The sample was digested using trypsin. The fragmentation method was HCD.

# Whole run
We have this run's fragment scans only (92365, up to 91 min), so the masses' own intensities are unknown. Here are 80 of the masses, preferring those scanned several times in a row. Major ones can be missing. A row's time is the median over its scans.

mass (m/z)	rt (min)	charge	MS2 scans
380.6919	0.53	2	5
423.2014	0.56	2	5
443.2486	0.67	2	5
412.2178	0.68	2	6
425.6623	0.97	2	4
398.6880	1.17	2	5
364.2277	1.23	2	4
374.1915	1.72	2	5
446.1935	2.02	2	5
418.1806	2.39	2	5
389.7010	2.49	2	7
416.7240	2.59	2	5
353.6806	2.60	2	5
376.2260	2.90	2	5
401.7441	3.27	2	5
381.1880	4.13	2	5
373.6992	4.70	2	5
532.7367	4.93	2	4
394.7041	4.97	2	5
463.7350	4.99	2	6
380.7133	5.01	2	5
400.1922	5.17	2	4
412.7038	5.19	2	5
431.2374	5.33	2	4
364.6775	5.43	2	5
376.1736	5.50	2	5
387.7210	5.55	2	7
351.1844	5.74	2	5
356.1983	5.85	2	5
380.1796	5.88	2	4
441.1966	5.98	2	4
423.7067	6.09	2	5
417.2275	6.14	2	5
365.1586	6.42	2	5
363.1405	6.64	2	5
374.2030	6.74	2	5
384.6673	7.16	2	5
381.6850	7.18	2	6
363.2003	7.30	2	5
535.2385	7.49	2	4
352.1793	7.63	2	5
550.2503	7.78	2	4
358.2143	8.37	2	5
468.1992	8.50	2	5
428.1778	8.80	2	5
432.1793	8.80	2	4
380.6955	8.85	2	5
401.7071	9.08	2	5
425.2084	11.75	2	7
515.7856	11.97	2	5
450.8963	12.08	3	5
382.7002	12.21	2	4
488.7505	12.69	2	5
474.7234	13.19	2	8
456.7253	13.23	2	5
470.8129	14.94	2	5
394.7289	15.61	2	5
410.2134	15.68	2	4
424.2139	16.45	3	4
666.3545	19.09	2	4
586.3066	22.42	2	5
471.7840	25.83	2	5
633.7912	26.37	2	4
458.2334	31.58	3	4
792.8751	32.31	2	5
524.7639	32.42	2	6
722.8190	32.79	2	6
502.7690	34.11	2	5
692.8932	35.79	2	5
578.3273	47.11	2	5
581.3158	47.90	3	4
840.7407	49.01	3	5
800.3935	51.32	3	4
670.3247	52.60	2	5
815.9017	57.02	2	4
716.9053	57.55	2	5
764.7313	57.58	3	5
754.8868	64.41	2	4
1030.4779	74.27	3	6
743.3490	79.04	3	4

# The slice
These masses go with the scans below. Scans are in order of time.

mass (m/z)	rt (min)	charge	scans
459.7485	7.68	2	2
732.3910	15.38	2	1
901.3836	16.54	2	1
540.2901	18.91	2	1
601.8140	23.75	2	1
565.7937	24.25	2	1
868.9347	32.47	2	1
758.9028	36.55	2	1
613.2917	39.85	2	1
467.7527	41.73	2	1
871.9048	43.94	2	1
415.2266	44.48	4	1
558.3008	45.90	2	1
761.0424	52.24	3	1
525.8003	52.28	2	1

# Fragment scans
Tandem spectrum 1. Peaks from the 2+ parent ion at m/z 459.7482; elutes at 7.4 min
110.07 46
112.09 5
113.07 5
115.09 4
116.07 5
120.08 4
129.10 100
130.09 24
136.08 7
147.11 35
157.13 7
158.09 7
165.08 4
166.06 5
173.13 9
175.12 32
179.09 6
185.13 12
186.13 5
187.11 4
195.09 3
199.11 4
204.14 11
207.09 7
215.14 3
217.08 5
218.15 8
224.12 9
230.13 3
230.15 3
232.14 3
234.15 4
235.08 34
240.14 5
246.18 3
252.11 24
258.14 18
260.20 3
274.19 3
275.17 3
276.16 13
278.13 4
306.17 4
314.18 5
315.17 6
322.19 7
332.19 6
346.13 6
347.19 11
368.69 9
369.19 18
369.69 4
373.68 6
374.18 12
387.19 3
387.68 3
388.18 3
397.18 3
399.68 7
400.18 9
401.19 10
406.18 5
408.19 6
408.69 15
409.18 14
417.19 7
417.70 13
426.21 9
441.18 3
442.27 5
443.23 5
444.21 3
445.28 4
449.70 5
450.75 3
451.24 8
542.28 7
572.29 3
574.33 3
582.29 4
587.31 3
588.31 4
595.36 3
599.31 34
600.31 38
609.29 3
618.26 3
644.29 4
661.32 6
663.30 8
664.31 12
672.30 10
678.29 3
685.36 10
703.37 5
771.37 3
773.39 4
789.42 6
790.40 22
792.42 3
Candidate: KSEELQGK
How sure: 0.99
Next best: none close
Peaks accounted for: {"y1 +K": 147.11, "y2 +G": 204.14, "y3 +Q": 332.19, "y4 +L": 445.28, "y5 +E": 574.33, "y6 +E": 703.37, "y7 +S": 790.40, "b5": 587.31, "y1-H2O": 129.10, "y1-NH3": 130.09, "y2-H2O": 186.13, "y2-NH3": 187.11, "y3-NH3": 315.17, "y6-H2O": 685.36, "y7-NH3": 773.39, "y7-NH3^2": 387.19, "b2-NH3": 199.11, "parent-H2O^2": 450.75, "parent-NH3^2": 451.24}

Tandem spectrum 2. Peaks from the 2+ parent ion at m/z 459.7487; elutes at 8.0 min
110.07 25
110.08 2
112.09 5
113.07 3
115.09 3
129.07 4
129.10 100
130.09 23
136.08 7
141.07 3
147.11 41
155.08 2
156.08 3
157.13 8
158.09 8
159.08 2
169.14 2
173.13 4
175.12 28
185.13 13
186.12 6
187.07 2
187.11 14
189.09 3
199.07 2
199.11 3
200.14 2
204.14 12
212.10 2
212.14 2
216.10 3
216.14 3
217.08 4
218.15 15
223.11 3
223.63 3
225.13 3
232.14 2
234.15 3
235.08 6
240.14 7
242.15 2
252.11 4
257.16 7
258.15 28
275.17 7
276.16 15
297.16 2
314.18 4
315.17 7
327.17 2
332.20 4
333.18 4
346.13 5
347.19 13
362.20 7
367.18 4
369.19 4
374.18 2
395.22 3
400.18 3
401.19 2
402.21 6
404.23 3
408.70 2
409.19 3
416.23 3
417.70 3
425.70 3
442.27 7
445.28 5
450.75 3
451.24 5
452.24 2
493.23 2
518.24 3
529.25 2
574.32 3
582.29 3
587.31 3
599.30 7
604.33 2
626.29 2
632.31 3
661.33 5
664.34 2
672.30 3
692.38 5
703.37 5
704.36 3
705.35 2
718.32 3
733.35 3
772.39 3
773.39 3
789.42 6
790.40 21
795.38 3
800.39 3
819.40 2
Same precursor as scan 1. Recurring here: that scan's b5, y1, y2, y3, y4, y5, y6 and y7.
Candidate: KSEELQGK
How sure: 0.99
Next best: none close
Peaks accounted for: {"y1 +K": 147.11, "y2 +G": 204.14, "y3 +Q": 332.20, "y4 +L": 445.28, "y5 +E": 574.32, "y6 +E": 703.37, "y7 +S": 790.40, "b2 +KS": 216.14, "b5 +EEL": 587.31, "b7 +QG": 772.39, "y1-H2O": 129.10, "y1-NH3": 130.09, "y2-NH3": 187.11, "y3-NH3": 315.17, "y7-NH3": 773.39, "b2-NH3": 199.11, "b3-H2O": 327.17, "parent-H2O^2": 450.75, "parent-NH3^2": 451.24, "internal SEE": 346.13}

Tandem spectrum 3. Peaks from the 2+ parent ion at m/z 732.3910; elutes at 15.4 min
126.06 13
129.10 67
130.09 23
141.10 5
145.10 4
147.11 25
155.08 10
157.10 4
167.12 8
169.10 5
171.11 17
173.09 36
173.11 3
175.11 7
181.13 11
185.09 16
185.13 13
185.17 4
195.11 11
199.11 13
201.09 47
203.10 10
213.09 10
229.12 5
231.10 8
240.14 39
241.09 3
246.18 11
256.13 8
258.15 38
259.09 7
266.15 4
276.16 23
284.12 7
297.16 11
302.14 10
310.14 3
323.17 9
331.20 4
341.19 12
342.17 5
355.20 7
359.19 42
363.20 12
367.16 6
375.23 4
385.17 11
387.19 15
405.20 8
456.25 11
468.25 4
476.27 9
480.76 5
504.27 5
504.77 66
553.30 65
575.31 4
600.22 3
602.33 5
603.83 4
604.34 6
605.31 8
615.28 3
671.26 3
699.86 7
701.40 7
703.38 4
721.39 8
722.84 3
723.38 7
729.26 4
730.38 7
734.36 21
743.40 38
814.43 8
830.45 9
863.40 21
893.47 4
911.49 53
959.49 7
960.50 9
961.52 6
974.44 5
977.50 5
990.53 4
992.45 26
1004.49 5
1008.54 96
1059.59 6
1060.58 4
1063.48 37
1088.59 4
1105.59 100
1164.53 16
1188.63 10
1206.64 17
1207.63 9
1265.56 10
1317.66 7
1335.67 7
Candidate: KETPPPAPAAVEEK
How sure: 0.99
Next best: none close
Peaks accounted for: {"y1 +K": 147.11, "y2 +E": 276.16, "y3 +E": 405.20, "y4 +V": 504.27, "y5 +A": 575.31, "y7 +PA": 743.40, "y8 +A": 814.43, "y9 +P": 911.49, "y10 +P": 1008.54, "y10^2": 504.77, "y11 +P": 1105.59, "y12 +T": 1206.64, "y12^2": 603.83, "y13 +E": 1335.67, "b2 +KE": 258.15, "b3 +T": 359.19, "b5 +PP": 553.30, "b7 +PA": 721.39, "b10^2 +PAA": 480.76, "b11 +V": 1059.59, "b12 +E": 1188.63, "b13 +E": 1317.66, "y1-H2O": 129.10, "y1-NH3": 130.09, "y3-H2O": 387.19, "y9-H2O": 893.47, "y10-H2O": 990.53, "b2-H2O": 240.14, "b3-H2O": 341.19, "b7-H2O": 703.38, "a3": 331.20, "parent-H2O^2": 723.38, "internal PA-CO": 141.10, "internal PP-CO": 167.12, "internal PA": 169.10, "internal AV": 171.11, "internal PP": 195.11, "internal TP": 199.11, "internal ET-CO": 203.10, "internal ET-H2O": 213.09, "internal VE": 229.12, "internal ET": 231.10, "internal EE-H2O": 241.09, "internal EE": 259.09, "internal PPA": 266.15, "internal PPPA": 363.20, "internal PAAVE": 468.25}
Probably mixed in: AETTAEEEETEVK (2+), giving b2 201.09, y2 246.18, b3 302.14, y3 375.23, y4 476.27, y5 605.31, y6 734.36, y7 863.40, y8 992.45, y9 1063.48, y10 1164.53

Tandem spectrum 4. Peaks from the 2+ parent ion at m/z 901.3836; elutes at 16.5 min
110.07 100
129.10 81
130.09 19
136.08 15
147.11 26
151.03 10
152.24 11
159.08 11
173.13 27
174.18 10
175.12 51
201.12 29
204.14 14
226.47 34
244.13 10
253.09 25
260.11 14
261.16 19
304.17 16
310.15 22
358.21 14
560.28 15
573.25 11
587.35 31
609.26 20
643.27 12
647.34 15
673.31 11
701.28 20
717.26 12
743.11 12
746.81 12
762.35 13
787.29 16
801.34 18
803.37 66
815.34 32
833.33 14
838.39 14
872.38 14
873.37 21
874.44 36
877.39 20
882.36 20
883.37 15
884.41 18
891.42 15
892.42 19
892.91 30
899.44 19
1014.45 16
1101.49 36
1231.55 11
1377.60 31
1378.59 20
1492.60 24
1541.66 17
Candidate: TAHDFESHDDITEER
How sure: 0.99
Next best: none close
Peaks accounted for: {"y1 +R": 175.12, "y2 +E": 304.17, "y5 +ITE": 647.34, "y6 +D": 762.35, "y7 +D": 877.39, "y8 +H": 1014.45, "y9 +S": 1101.49, "y11 +FE": 1377.60, "y12 +D": 1492.60, "y12^2": 746.81, "y13^2 +H": 815.34, "b3 +TAH": 310.15, "b6 +DFE": 701.28, "immonium H": 110.07}

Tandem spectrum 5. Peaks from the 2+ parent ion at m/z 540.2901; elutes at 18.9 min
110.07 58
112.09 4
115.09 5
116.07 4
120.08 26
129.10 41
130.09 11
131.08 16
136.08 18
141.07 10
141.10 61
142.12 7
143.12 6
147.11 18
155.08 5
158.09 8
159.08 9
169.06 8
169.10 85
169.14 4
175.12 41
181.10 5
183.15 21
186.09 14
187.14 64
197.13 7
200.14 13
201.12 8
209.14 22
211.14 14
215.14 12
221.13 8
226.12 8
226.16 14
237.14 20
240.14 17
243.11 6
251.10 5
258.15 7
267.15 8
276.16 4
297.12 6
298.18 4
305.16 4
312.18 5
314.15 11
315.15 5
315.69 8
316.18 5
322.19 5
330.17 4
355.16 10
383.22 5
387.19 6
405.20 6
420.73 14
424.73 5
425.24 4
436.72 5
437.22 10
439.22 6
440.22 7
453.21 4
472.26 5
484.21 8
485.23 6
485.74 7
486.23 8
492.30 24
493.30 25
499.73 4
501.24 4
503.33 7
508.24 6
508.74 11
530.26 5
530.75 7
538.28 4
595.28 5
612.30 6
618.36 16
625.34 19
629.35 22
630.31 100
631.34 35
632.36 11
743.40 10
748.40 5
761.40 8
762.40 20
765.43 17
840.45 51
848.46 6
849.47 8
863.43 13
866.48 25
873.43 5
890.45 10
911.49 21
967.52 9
Candidate: APAPLPQEEK
How sure: 0.99
Next best: none close
Peaks accounted for: {"y1 +K": 147.11, "y2 +E": 276.16, "y3 +E": 405.20, "y5 +PQ": 630.31, "y6 +L": 743.40, "y7 +P": 840.45, "y7^2": 420.73, "y8 +A": 911.49, "b2 +AP": 169.10, "b3 +A": 240.14, "y1-H2O": 129.10, "y1-NH3": 130.09, "y2-H2O": 258.15, "y3-H2O": 387.19, "y5-H2O": 612.30, "a2": 141.10, "internal PQE": 355.16, "internal PQEE": 484.21}

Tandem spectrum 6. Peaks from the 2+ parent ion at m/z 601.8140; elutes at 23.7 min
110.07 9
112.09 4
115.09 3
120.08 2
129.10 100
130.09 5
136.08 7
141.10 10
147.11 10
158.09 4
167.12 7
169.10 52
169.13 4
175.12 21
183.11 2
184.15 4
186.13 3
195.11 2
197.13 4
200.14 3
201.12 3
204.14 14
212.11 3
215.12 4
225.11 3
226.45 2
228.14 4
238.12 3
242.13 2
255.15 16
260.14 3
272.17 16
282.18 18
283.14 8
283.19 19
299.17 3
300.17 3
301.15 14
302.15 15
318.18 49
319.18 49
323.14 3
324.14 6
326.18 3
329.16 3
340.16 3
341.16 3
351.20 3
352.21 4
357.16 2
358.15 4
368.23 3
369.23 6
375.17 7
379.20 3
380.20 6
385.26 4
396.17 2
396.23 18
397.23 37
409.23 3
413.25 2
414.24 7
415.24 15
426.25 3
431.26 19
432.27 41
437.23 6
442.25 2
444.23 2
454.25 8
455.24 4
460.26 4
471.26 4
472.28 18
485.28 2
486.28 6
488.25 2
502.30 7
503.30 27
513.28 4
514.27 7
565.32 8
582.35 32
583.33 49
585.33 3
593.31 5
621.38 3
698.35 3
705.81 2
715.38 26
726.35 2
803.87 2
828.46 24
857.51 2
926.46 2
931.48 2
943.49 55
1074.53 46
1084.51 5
Candidate: KMDINESIPR
How sure: 0.99
Next best: none close
Peaks accounted for: {"y1 +R": 175.12, "y2 +P": 272.17, "y3 +I": 385.26, "y6 +NES": 715.38, "y7 +I": 828.46, "y8 +D": 943.49, "y9 +M": 1074.53, "b2 +KM": 260.14, "b3 +D": 375.17, "b4 +I": 488.25, "y1-NH3": 158.09, "y2-NH3": 255.15, "y3-NH3": 368.23, "y6-NH3": 698.35, "y8-NH3": 926.46, "b2-H2O": 242.13, "b3-H2O": 357.16, "b3-NH3": 358.15, "a4": 460.26, "parent-NH3^2": 593.31, "immonium R-NH3": 112.09}

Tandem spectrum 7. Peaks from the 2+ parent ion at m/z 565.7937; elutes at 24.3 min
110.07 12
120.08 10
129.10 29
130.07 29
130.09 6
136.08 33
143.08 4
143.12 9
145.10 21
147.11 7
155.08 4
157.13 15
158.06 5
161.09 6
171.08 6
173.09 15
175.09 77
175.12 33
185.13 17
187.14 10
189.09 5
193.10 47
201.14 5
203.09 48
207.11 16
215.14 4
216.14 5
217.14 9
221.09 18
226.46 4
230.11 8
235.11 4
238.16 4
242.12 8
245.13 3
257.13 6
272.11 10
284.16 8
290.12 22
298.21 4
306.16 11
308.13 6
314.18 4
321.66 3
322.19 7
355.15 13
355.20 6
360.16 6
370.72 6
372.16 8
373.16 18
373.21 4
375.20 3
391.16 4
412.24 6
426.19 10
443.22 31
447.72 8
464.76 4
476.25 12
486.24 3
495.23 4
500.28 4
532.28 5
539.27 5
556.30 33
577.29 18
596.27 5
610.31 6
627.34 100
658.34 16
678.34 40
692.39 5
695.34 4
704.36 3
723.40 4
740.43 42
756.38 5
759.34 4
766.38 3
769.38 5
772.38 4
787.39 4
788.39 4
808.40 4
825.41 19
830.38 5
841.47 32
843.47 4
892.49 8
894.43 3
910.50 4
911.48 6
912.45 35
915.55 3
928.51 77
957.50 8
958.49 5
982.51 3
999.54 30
Candidate: MASTIAIHMR
How sure: 0.99
Next best: none close
Peaks accounted for: {"y1 +R": 175.12, "y2 +M": 306.16, "y3 +H": 443.22, "y4 +I": 556.30, "y5 +A": 627.34, "y5^2": 314.18, "y6 +I": 740.43, "y6^2": 370.72, "y7 +T": 841.47, "y8 +S": 928.51, "y8^2": 464.76, "y9 +A": 999.54, "y9^2": 500.28, "b2 +MA": 203.09, "b3 +S": 290.12, "b4 +T": 391.16, "y4-NH3": 539.27, "y5-NH3": 610.31, "y6-NH3": 723.40, "y7-H2O^2": 412.24, "y8-H2O": 910.50, "y8-NH3": 911.48, "y9-NH3": 982.51, "b3-H2O": 272.11, "b4-H2O": 373.16, "b5-H2O": 486.24, "a2": 175.09, "internal IA-CO": 157.13, "internal ST-CO": 161.09, "internal ST-H2O": 171.08, "internal IA": 185.13, "internal TI-CO": 187.14, "internal ST": 189.09, "internal TI": 215.14, "internal IAI": 298.21, "internal AIH": 322.19, "internal ASTI": 373.21, "immonium H": 110.07}
Probably mixed in: GYSFTTTAER (2+), giving b2 221.09, b3 308.13, y5 577.29, y6 678.34, y7 825.41, y8 912.45

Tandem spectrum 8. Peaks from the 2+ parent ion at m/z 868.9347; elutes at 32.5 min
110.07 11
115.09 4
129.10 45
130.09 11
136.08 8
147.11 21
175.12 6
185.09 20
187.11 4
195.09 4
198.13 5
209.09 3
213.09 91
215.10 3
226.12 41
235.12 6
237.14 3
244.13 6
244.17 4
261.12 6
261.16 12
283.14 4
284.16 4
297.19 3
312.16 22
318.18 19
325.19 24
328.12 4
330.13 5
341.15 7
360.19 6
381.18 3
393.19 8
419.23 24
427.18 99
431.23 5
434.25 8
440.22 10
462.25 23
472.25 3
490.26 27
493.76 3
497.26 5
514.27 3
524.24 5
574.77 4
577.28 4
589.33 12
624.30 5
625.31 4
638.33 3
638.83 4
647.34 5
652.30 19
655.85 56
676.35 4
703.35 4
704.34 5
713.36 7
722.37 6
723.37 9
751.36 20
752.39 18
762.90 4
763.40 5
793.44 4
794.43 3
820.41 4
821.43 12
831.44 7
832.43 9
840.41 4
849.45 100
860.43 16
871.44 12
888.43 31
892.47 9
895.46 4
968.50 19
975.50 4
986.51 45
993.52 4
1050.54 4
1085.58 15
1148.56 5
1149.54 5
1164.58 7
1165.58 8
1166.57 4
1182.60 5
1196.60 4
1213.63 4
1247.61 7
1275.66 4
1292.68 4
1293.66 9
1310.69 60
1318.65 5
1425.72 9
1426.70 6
Candidate: PDVDPQVHPYVATGNK
How sure: 0.99
Next best: none close
Peaks accounted for: {"y1 +K": 147.11, "y2 +N": 261.16, "y3 +G": 318.18, "y4 +T": 419.23, "y5 +A": 490.26, "y6 +V": 589.33, "y8 +PY": 849.45, "y9 +H": 986.51, "y9^2": 493.76, "y10 +V": 1085.58, "y11 +Q": 1213.63, "y12 +P": 1310.69, "y12^2": 655.85, "y13 +D": 1425.72, "y13^2": 713.36, "y14^2 +V": 762.90, "y15^2 +D": 820.41, "b2 +PD": 213.09, "b3 +V": 312.16, "b4 +D": 427.18, "b5 +P": 524.24, "b6 +Q": 652.30, "b7 +V": 751.36, "b8 +H": 888.43, "b10^2 +PY": 574.77, "b11 +V": 1247.61, "b12 +A": 1318.65, "y1-H2O": 129.10, "y1-NH3": 130.09, "y2-NH3": 244.13, "y5-H2O": 472.25, "y8-H2O": 831.44, "y8-NH3": 832.43, "y9-H2O": 968.50, "y11-NH3": 1196.60, "y12-H2O": 1292.68, "y12-NH3": 1293.66, "y12-NH3^2": 647.34, "a2": 185.09, "a3": 284.16, "a6": 624.30, "a7": 723.37, "parent-NH3^2": 860.43, "internal DV-CO": 187.11, "internal PQ-CO": 198.13, "internal DV": 215.10, "internal PQ": 226.12, "internal HP": 235.12, "internal VH": 237.14, "internal PY": 261.12, "internal PQV": 325.19, "internal DVD": 330.13, "internal DPQ": 341.15, "internal PYV": 360.19, "internal PYVA": 431.23, "internal VDPQ": 440.22, "internal PQVH": 462.25, "internal VHPY": 497.26, "immonium H": 110.07, "immonium Y": 136.08, "y14^2+i": 763.40}

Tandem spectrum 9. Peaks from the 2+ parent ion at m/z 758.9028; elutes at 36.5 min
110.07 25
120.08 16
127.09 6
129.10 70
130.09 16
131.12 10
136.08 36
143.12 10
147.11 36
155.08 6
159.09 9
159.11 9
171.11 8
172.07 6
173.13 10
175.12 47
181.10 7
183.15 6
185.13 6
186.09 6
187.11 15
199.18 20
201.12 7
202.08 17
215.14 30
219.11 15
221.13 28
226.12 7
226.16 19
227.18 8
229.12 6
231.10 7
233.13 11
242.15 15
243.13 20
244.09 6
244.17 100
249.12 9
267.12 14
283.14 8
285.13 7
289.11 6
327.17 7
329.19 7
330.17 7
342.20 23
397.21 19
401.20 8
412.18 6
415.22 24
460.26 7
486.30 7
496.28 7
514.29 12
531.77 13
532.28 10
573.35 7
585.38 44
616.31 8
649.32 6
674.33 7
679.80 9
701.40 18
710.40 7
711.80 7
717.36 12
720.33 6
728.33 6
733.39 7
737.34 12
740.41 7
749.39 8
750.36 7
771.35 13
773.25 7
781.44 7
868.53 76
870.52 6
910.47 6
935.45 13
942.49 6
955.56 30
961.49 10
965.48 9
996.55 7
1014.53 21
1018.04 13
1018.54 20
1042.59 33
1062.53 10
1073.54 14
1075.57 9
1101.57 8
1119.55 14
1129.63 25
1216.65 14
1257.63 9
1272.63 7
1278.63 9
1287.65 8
Candidate: VSNSSSSPSVPSLIR
How sure: 0.98
Next best: none close
Peaks accounted for: {"y1 +R": 175.12, "y5": 585.38, "y8 +PSV": 868.53, "y9 +S": 955.56, "y10 +S": 1042.59, "y11 +S": 1129.63, "y12 +S": 1216.65, "b2 +VS": 187.11, "b3-H2O": 283.14, "b8-H2O": 728.33, "a2": 159.11, "internal SNS": 289.11}
Probably mixed in: LEGNSPTVTWADPK (2+), giving y1 147.11, b2 243.13, y2 244.17, y5 616.31, y6 717.36, y9 1014.53, y10 1101.57, y12 1272.63

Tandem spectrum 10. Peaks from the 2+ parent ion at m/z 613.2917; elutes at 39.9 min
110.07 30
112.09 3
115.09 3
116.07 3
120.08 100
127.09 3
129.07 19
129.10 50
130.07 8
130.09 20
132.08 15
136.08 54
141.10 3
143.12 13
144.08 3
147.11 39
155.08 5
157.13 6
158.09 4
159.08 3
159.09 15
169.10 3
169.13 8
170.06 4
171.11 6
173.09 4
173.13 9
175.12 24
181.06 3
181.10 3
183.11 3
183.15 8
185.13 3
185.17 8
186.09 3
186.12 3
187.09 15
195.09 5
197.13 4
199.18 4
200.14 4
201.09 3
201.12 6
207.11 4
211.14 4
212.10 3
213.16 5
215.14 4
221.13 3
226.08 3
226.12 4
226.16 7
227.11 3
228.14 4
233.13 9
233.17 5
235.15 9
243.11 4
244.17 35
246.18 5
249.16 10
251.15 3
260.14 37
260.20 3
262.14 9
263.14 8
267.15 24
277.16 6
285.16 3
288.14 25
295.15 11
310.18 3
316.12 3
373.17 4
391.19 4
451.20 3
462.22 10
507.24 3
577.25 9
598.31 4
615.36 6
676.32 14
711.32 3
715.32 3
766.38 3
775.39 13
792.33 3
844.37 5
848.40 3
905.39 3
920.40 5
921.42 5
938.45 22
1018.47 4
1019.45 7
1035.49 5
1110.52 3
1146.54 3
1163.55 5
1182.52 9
Candidate: TWYVVDAEDK
How sure: 0.99
Next best: none close
Peaks accounted for: {"y1 +K": 147.11, "y2 +D": 262.14, "y3 +E": 391.19, "y4 +A": 462.22, "y5 +D": 577.25, "y6 +V": 676.32, "y7 +V": 775.39, "y8 +Y": 938.45, "b2 +TW": 288.14, "b3 +Y": 451.20, "y1-H2O": 129.10, "y1-NH3": 130.09, "y3-H2O": 373.17, "y8-NH3": 921.42, "a2": 260.14, "internal DAE": 316.12, "immonium Y": 136.08, "immonium W": 159.09}

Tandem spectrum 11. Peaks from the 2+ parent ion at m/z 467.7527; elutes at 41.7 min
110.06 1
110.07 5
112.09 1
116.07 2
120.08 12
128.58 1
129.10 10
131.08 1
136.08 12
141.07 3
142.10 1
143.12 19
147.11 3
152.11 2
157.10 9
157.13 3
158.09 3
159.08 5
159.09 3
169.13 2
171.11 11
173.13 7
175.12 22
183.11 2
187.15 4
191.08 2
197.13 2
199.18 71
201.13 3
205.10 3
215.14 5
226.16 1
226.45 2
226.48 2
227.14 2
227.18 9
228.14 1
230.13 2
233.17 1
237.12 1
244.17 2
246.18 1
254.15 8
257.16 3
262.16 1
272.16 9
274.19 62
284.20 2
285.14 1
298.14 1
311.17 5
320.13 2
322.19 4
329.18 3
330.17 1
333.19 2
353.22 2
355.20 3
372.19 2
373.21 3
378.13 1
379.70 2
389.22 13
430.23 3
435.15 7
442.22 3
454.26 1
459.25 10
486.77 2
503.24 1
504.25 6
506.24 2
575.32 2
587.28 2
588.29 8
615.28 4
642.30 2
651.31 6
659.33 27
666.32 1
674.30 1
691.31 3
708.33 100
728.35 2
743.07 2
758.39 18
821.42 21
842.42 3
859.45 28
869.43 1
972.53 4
Candidate: unidentified

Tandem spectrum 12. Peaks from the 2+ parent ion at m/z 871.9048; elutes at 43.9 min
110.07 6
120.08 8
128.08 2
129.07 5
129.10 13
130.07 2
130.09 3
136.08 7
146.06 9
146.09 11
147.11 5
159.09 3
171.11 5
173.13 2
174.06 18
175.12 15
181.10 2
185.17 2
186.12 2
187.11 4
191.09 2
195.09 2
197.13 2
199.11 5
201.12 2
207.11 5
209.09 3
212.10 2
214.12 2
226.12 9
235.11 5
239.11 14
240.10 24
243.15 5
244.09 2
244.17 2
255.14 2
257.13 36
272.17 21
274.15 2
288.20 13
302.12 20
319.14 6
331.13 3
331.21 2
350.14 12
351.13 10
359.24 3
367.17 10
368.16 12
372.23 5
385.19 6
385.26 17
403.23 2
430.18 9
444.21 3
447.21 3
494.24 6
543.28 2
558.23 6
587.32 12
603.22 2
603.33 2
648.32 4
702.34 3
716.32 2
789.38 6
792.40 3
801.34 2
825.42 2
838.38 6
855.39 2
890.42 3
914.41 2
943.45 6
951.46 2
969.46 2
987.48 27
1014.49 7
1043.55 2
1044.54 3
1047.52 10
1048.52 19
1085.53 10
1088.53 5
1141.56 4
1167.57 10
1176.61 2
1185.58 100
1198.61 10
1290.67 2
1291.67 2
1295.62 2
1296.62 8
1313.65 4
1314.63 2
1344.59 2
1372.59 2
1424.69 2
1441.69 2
Candidate: [+42.0106]-MQQQPTPTSDSDLPR
How sure: 0.99
Next best: none close
Peaks accounted for: {"y1 +R": 175.12, "y2 +P": 272.17, "y3 +L": 385.26, "y5 +SD": 587.32, "y6 +D": 702.34, "y7 +S": 789.38, "y8 +T": 890.42, "y9 +P": 987.48, "y9^2": 494.24, "y10 +T": 1088.53, "y11 +P": 1185.58, "y12 +Q": 1313.65, "y13 +Q": 1441.69, "b1 +[+42.0106]-M": 174.06, "b2 +Q": 302.12, "b3 +Q": 430.18, "b4 +Q": 558.23, "y2-NH3": 255.14, "y11-H2O": 1167.57, "y12-H2O": 1295.62, "y12-NH3": 1296.62, "y12-H2O^2": 648.32, "a1": 146.06, "internal PT-CO": 171.11, "internal PT-H2O": 181.10, "internal PT": 199.11, "internal QP": 226.12, "internal QQ": 257.13, "internal QQQ": 385.19, "internal PTSDSD": 603.22}

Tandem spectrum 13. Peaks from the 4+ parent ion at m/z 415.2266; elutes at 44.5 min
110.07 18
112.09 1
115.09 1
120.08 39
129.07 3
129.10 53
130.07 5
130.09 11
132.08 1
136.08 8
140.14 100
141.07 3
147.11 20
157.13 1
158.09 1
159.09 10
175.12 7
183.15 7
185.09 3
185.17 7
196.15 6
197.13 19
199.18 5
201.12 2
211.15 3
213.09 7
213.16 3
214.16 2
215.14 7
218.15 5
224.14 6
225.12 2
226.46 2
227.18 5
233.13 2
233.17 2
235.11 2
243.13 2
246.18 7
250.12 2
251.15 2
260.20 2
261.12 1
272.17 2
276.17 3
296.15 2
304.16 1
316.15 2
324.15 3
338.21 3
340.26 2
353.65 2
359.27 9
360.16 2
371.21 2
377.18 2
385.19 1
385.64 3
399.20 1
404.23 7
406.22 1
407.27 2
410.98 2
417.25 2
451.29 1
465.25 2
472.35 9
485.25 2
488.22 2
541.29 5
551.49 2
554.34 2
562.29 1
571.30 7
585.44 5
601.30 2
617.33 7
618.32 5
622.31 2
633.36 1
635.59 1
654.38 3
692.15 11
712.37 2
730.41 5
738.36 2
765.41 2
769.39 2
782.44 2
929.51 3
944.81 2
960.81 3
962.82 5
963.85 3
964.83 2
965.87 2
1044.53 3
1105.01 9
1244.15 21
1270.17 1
Candidate: QLFKPDFQLHWAK
How sure: 0.99
Next best: none close
Peaks accounted for: {"y1 +K": 147.11, "y2 +A": 218.15, "y3 +W": 404.23, "y4 +H": 541.29, "y5 +L": 654.38, "y6 +Q": 782.44, "y7 +F": 929.51, "y7^2": 465.25, "y8 +D": 1044.53, "y9^2 +P": 571.30, "y12^2 +LFK": 765.41, "y1-H2O": 129.10, "y1-NH3": 130.09, "y2-NH3": 201.12, "y9-H2O^2": 562.29, "b2-H2O": 224.14, "b2-NH3": 225.12, "b3-H2O": 371.21, "b6-NH3": 712.37, "a2": 214.16, "parent-NH3^4": 410.98, "internal PDF": 360.16, "internal PDFQL": 601.30, "internal PDFQLH": 738.36, "immonium H": 110.07, "immonium F": 120.08, "immonium W": 159.09}

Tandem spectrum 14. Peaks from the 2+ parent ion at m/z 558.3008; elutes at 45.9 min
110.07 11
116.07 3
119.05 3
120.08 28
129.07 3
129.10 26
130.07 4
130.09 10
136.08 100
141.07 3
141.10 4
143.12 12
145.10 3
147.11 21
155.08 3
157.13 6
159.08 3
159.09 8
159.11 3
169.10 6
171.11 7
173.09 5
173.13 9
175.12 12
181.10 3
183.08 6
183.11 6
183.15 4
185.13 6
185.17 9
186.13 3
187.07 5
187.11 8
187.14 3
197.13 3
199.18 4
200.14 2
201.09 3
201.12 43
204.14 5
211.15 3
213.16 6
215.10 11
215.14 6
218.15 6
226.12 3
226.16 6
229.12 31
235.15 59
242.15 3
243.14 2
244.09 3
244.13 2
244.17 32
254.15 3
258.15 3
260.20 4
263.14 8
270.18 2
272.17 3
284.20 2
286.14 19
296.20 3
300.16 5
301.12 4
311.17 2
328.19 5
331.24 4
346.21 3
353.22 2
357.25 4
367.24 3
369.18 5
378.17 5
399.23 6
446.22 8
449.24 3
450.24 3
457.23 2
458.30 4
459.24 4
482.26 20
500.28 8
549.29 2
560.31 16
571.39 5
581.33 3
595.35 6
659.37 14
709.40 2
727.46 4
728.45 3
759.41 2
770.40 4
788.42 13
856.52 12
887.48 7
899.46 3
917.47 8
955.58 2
Candidate: DLVEVGGDALK
How sure: 0.99
Next best: none close
Peaks accounted for: {"y1 +K": 147.11, "y2 +L": 260.20, "y3 +A": 331.24, "y6 +GGD": 560.31, "y7 +V": 659.37, "y8 +E": 788.42, "y9 +V": 887.48, "b2 +DL": 229.12, "b3 +V": 328.19, "b4 +E": 457.23, "y1-H2O": 129.10, "y1-NH3": 130.09, "a2": 201.12, "internal GDA": 244.09, "internal EVG": 286.14, "internal DAL": 300.16, "internal GGDA": 301.12}

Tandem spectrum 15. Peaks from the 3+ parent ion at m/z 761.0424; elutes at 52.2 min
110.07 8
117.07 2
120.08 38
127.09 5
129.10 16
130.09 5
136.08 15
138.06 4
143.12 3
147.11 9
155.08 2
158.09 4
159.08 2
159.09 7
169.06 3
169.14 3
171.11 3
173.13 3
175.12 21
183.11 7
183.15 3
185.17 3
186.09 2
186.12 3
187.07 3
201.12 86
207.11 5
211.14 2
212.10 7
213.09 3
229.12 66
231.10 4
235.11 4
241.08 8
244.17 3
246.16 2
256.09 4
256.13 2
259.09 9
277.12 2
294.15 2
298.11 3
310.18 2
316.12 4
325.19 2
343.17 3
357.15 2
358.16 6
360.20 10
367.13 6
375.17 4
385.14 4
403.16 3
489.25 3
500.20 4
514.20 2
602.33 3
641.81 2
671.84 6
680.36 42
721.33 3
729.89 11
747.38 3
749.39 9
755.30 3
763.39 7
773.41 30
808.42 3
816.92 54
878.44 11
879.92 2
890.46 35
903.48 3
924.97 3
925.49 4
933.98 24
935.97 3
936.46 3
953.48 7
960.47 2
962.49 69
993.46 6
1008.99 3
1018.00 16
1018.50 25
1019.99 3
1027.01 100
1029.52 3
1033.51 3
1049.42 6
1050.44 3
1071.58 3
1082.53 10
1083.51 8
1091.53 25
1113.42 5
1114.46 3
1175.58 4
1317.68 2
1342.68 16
Candidate: VEEGSFSSVPLRDEFLENAR
How sure: 0.99
Next best: none close
Peaks accounted for: {"y1 +R": 175.12, "y2 +A": 246.16, "y3 +N": 360.20, "y4 +E": 489.25, "y5 +L": 602.33, "y7 +EF": 878.44, "y8 +D": 993.46, "y11^2 +PLR": 680.36, "y12^2 +V": 729.89, "y13^2 +S": 773.41, "y14^2 +S": 816.92, "y15^2 +F": 890.46, "y16^2 +S": 933.98, "y17^2 +G": 962.49, "y18^2 +E": 1027.01, "y19^2 +E": 1091.53, "b2 +VE": 229.12, "b3 +E": 358.16, "y1-NH3": 158.09, "y3-NH3": 343.17, "y11-NH3": 1342.68, "y11-NH3^2": 671.84, "y16-H2O^2": 924.97, "y17-H2O^2": 953.48, "y18-H2O^2": 1018.00, "y19-H2O^2": 1082.53, "a2": 201.12, "internal EG-CO": 159.08, "internal EG-H2O": 169.06, "internal PL-CO": 183.15, "internal NA": 186.09, "internal EG": 187.07, "internal SF-CO": 207.11, "internal PL": 211.14, "internal EE-CO": 231.10, "internal SF": 235.11, "internal EE-H2O": 241.08, "internal EE": 259.09, "internal EF": 277.12, "internal EEG-H2O": 298.11, "internal EEG": 316.12, "immonium F": 120.08, "y18-H2O^2+i": 1018.50}

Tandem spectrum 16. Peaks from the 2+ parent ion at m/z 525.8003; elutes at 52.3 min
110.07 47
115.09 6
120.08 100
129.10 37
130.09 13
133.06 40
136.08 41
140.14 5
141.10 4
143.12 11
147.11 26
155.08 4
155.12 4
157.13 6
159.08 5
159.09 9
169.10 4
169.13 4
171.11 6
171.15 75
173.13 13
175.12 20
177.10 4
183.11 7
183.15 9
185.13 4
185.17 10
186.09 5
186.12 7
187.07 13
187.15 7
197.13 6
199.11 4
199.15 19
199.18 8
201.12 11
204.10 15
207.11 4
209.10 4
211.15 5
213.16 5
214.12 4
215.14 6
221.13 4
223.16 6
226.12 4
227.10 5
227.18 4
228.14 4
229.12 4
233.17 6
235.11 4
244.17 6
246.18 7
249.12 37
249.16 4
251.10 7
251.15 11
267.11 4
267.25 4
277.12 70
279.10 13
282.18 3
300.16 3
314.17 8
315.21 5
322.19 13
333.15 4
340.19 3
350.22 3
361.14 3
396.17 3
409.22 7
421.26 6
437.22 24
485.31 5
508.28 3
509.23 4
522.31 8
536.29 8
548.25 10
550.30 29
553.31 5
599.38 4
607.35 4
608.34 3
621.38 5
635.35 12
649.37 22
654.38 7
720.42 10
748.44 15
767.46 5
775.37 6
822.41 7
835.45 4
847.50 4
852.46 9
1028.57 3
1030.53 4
Candidate: VVDLAHLVAN
How sure: 0.99
Next best: none close
Peaks accounted for: {"y1 +N": 133.06, "y2 +A": 204.10, "y5 +HLV": 553.31, "y8 +DLA": 852.46, "b2 +VV": 199.15, "b3 +D": 314.17, "b6 +LAH": 635.35, "b7 +L": 748.44, "b8 +V": 847.50, "y2-NH3": 187.07, "y5-NH3": 536.29, "a2": 171.15, "internal DLA": 300.16, "internal LAH": 322.19, "internal HLV": 350.22, "internal AHLV": 421.26, "internal DLAH": 437.22, "immonium H": 110.07}

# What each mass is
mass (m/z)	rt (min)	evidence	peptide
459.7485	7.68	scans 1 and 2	KSEELQGK
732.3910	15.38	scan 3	KETPPPAPAAVEEK
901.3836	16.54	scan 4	TAHDFESHDDITEER
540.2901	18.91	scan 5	APAPLPQEEK
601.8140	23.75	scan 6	KMDINESIPR
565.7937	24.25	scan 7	MASTIAIHMR
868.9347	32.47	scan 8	PDVDPQVHPYVATGNK
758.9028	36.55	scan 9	VSNSSSSPSVPSLIR
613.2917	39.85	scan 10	TWYVVDAEDK
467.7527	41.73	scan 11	not assigned
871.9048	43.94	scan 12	[+42.0106]-MQQQPTPTSDSDLPR
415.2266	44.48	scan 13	QLFKPDFQLHWAK
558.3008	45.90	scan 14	DLVEVGGDALK
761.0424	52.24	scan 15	VEEGSFSSVPLRDEFLENAR
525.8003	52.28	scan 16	VVDLAHLVAN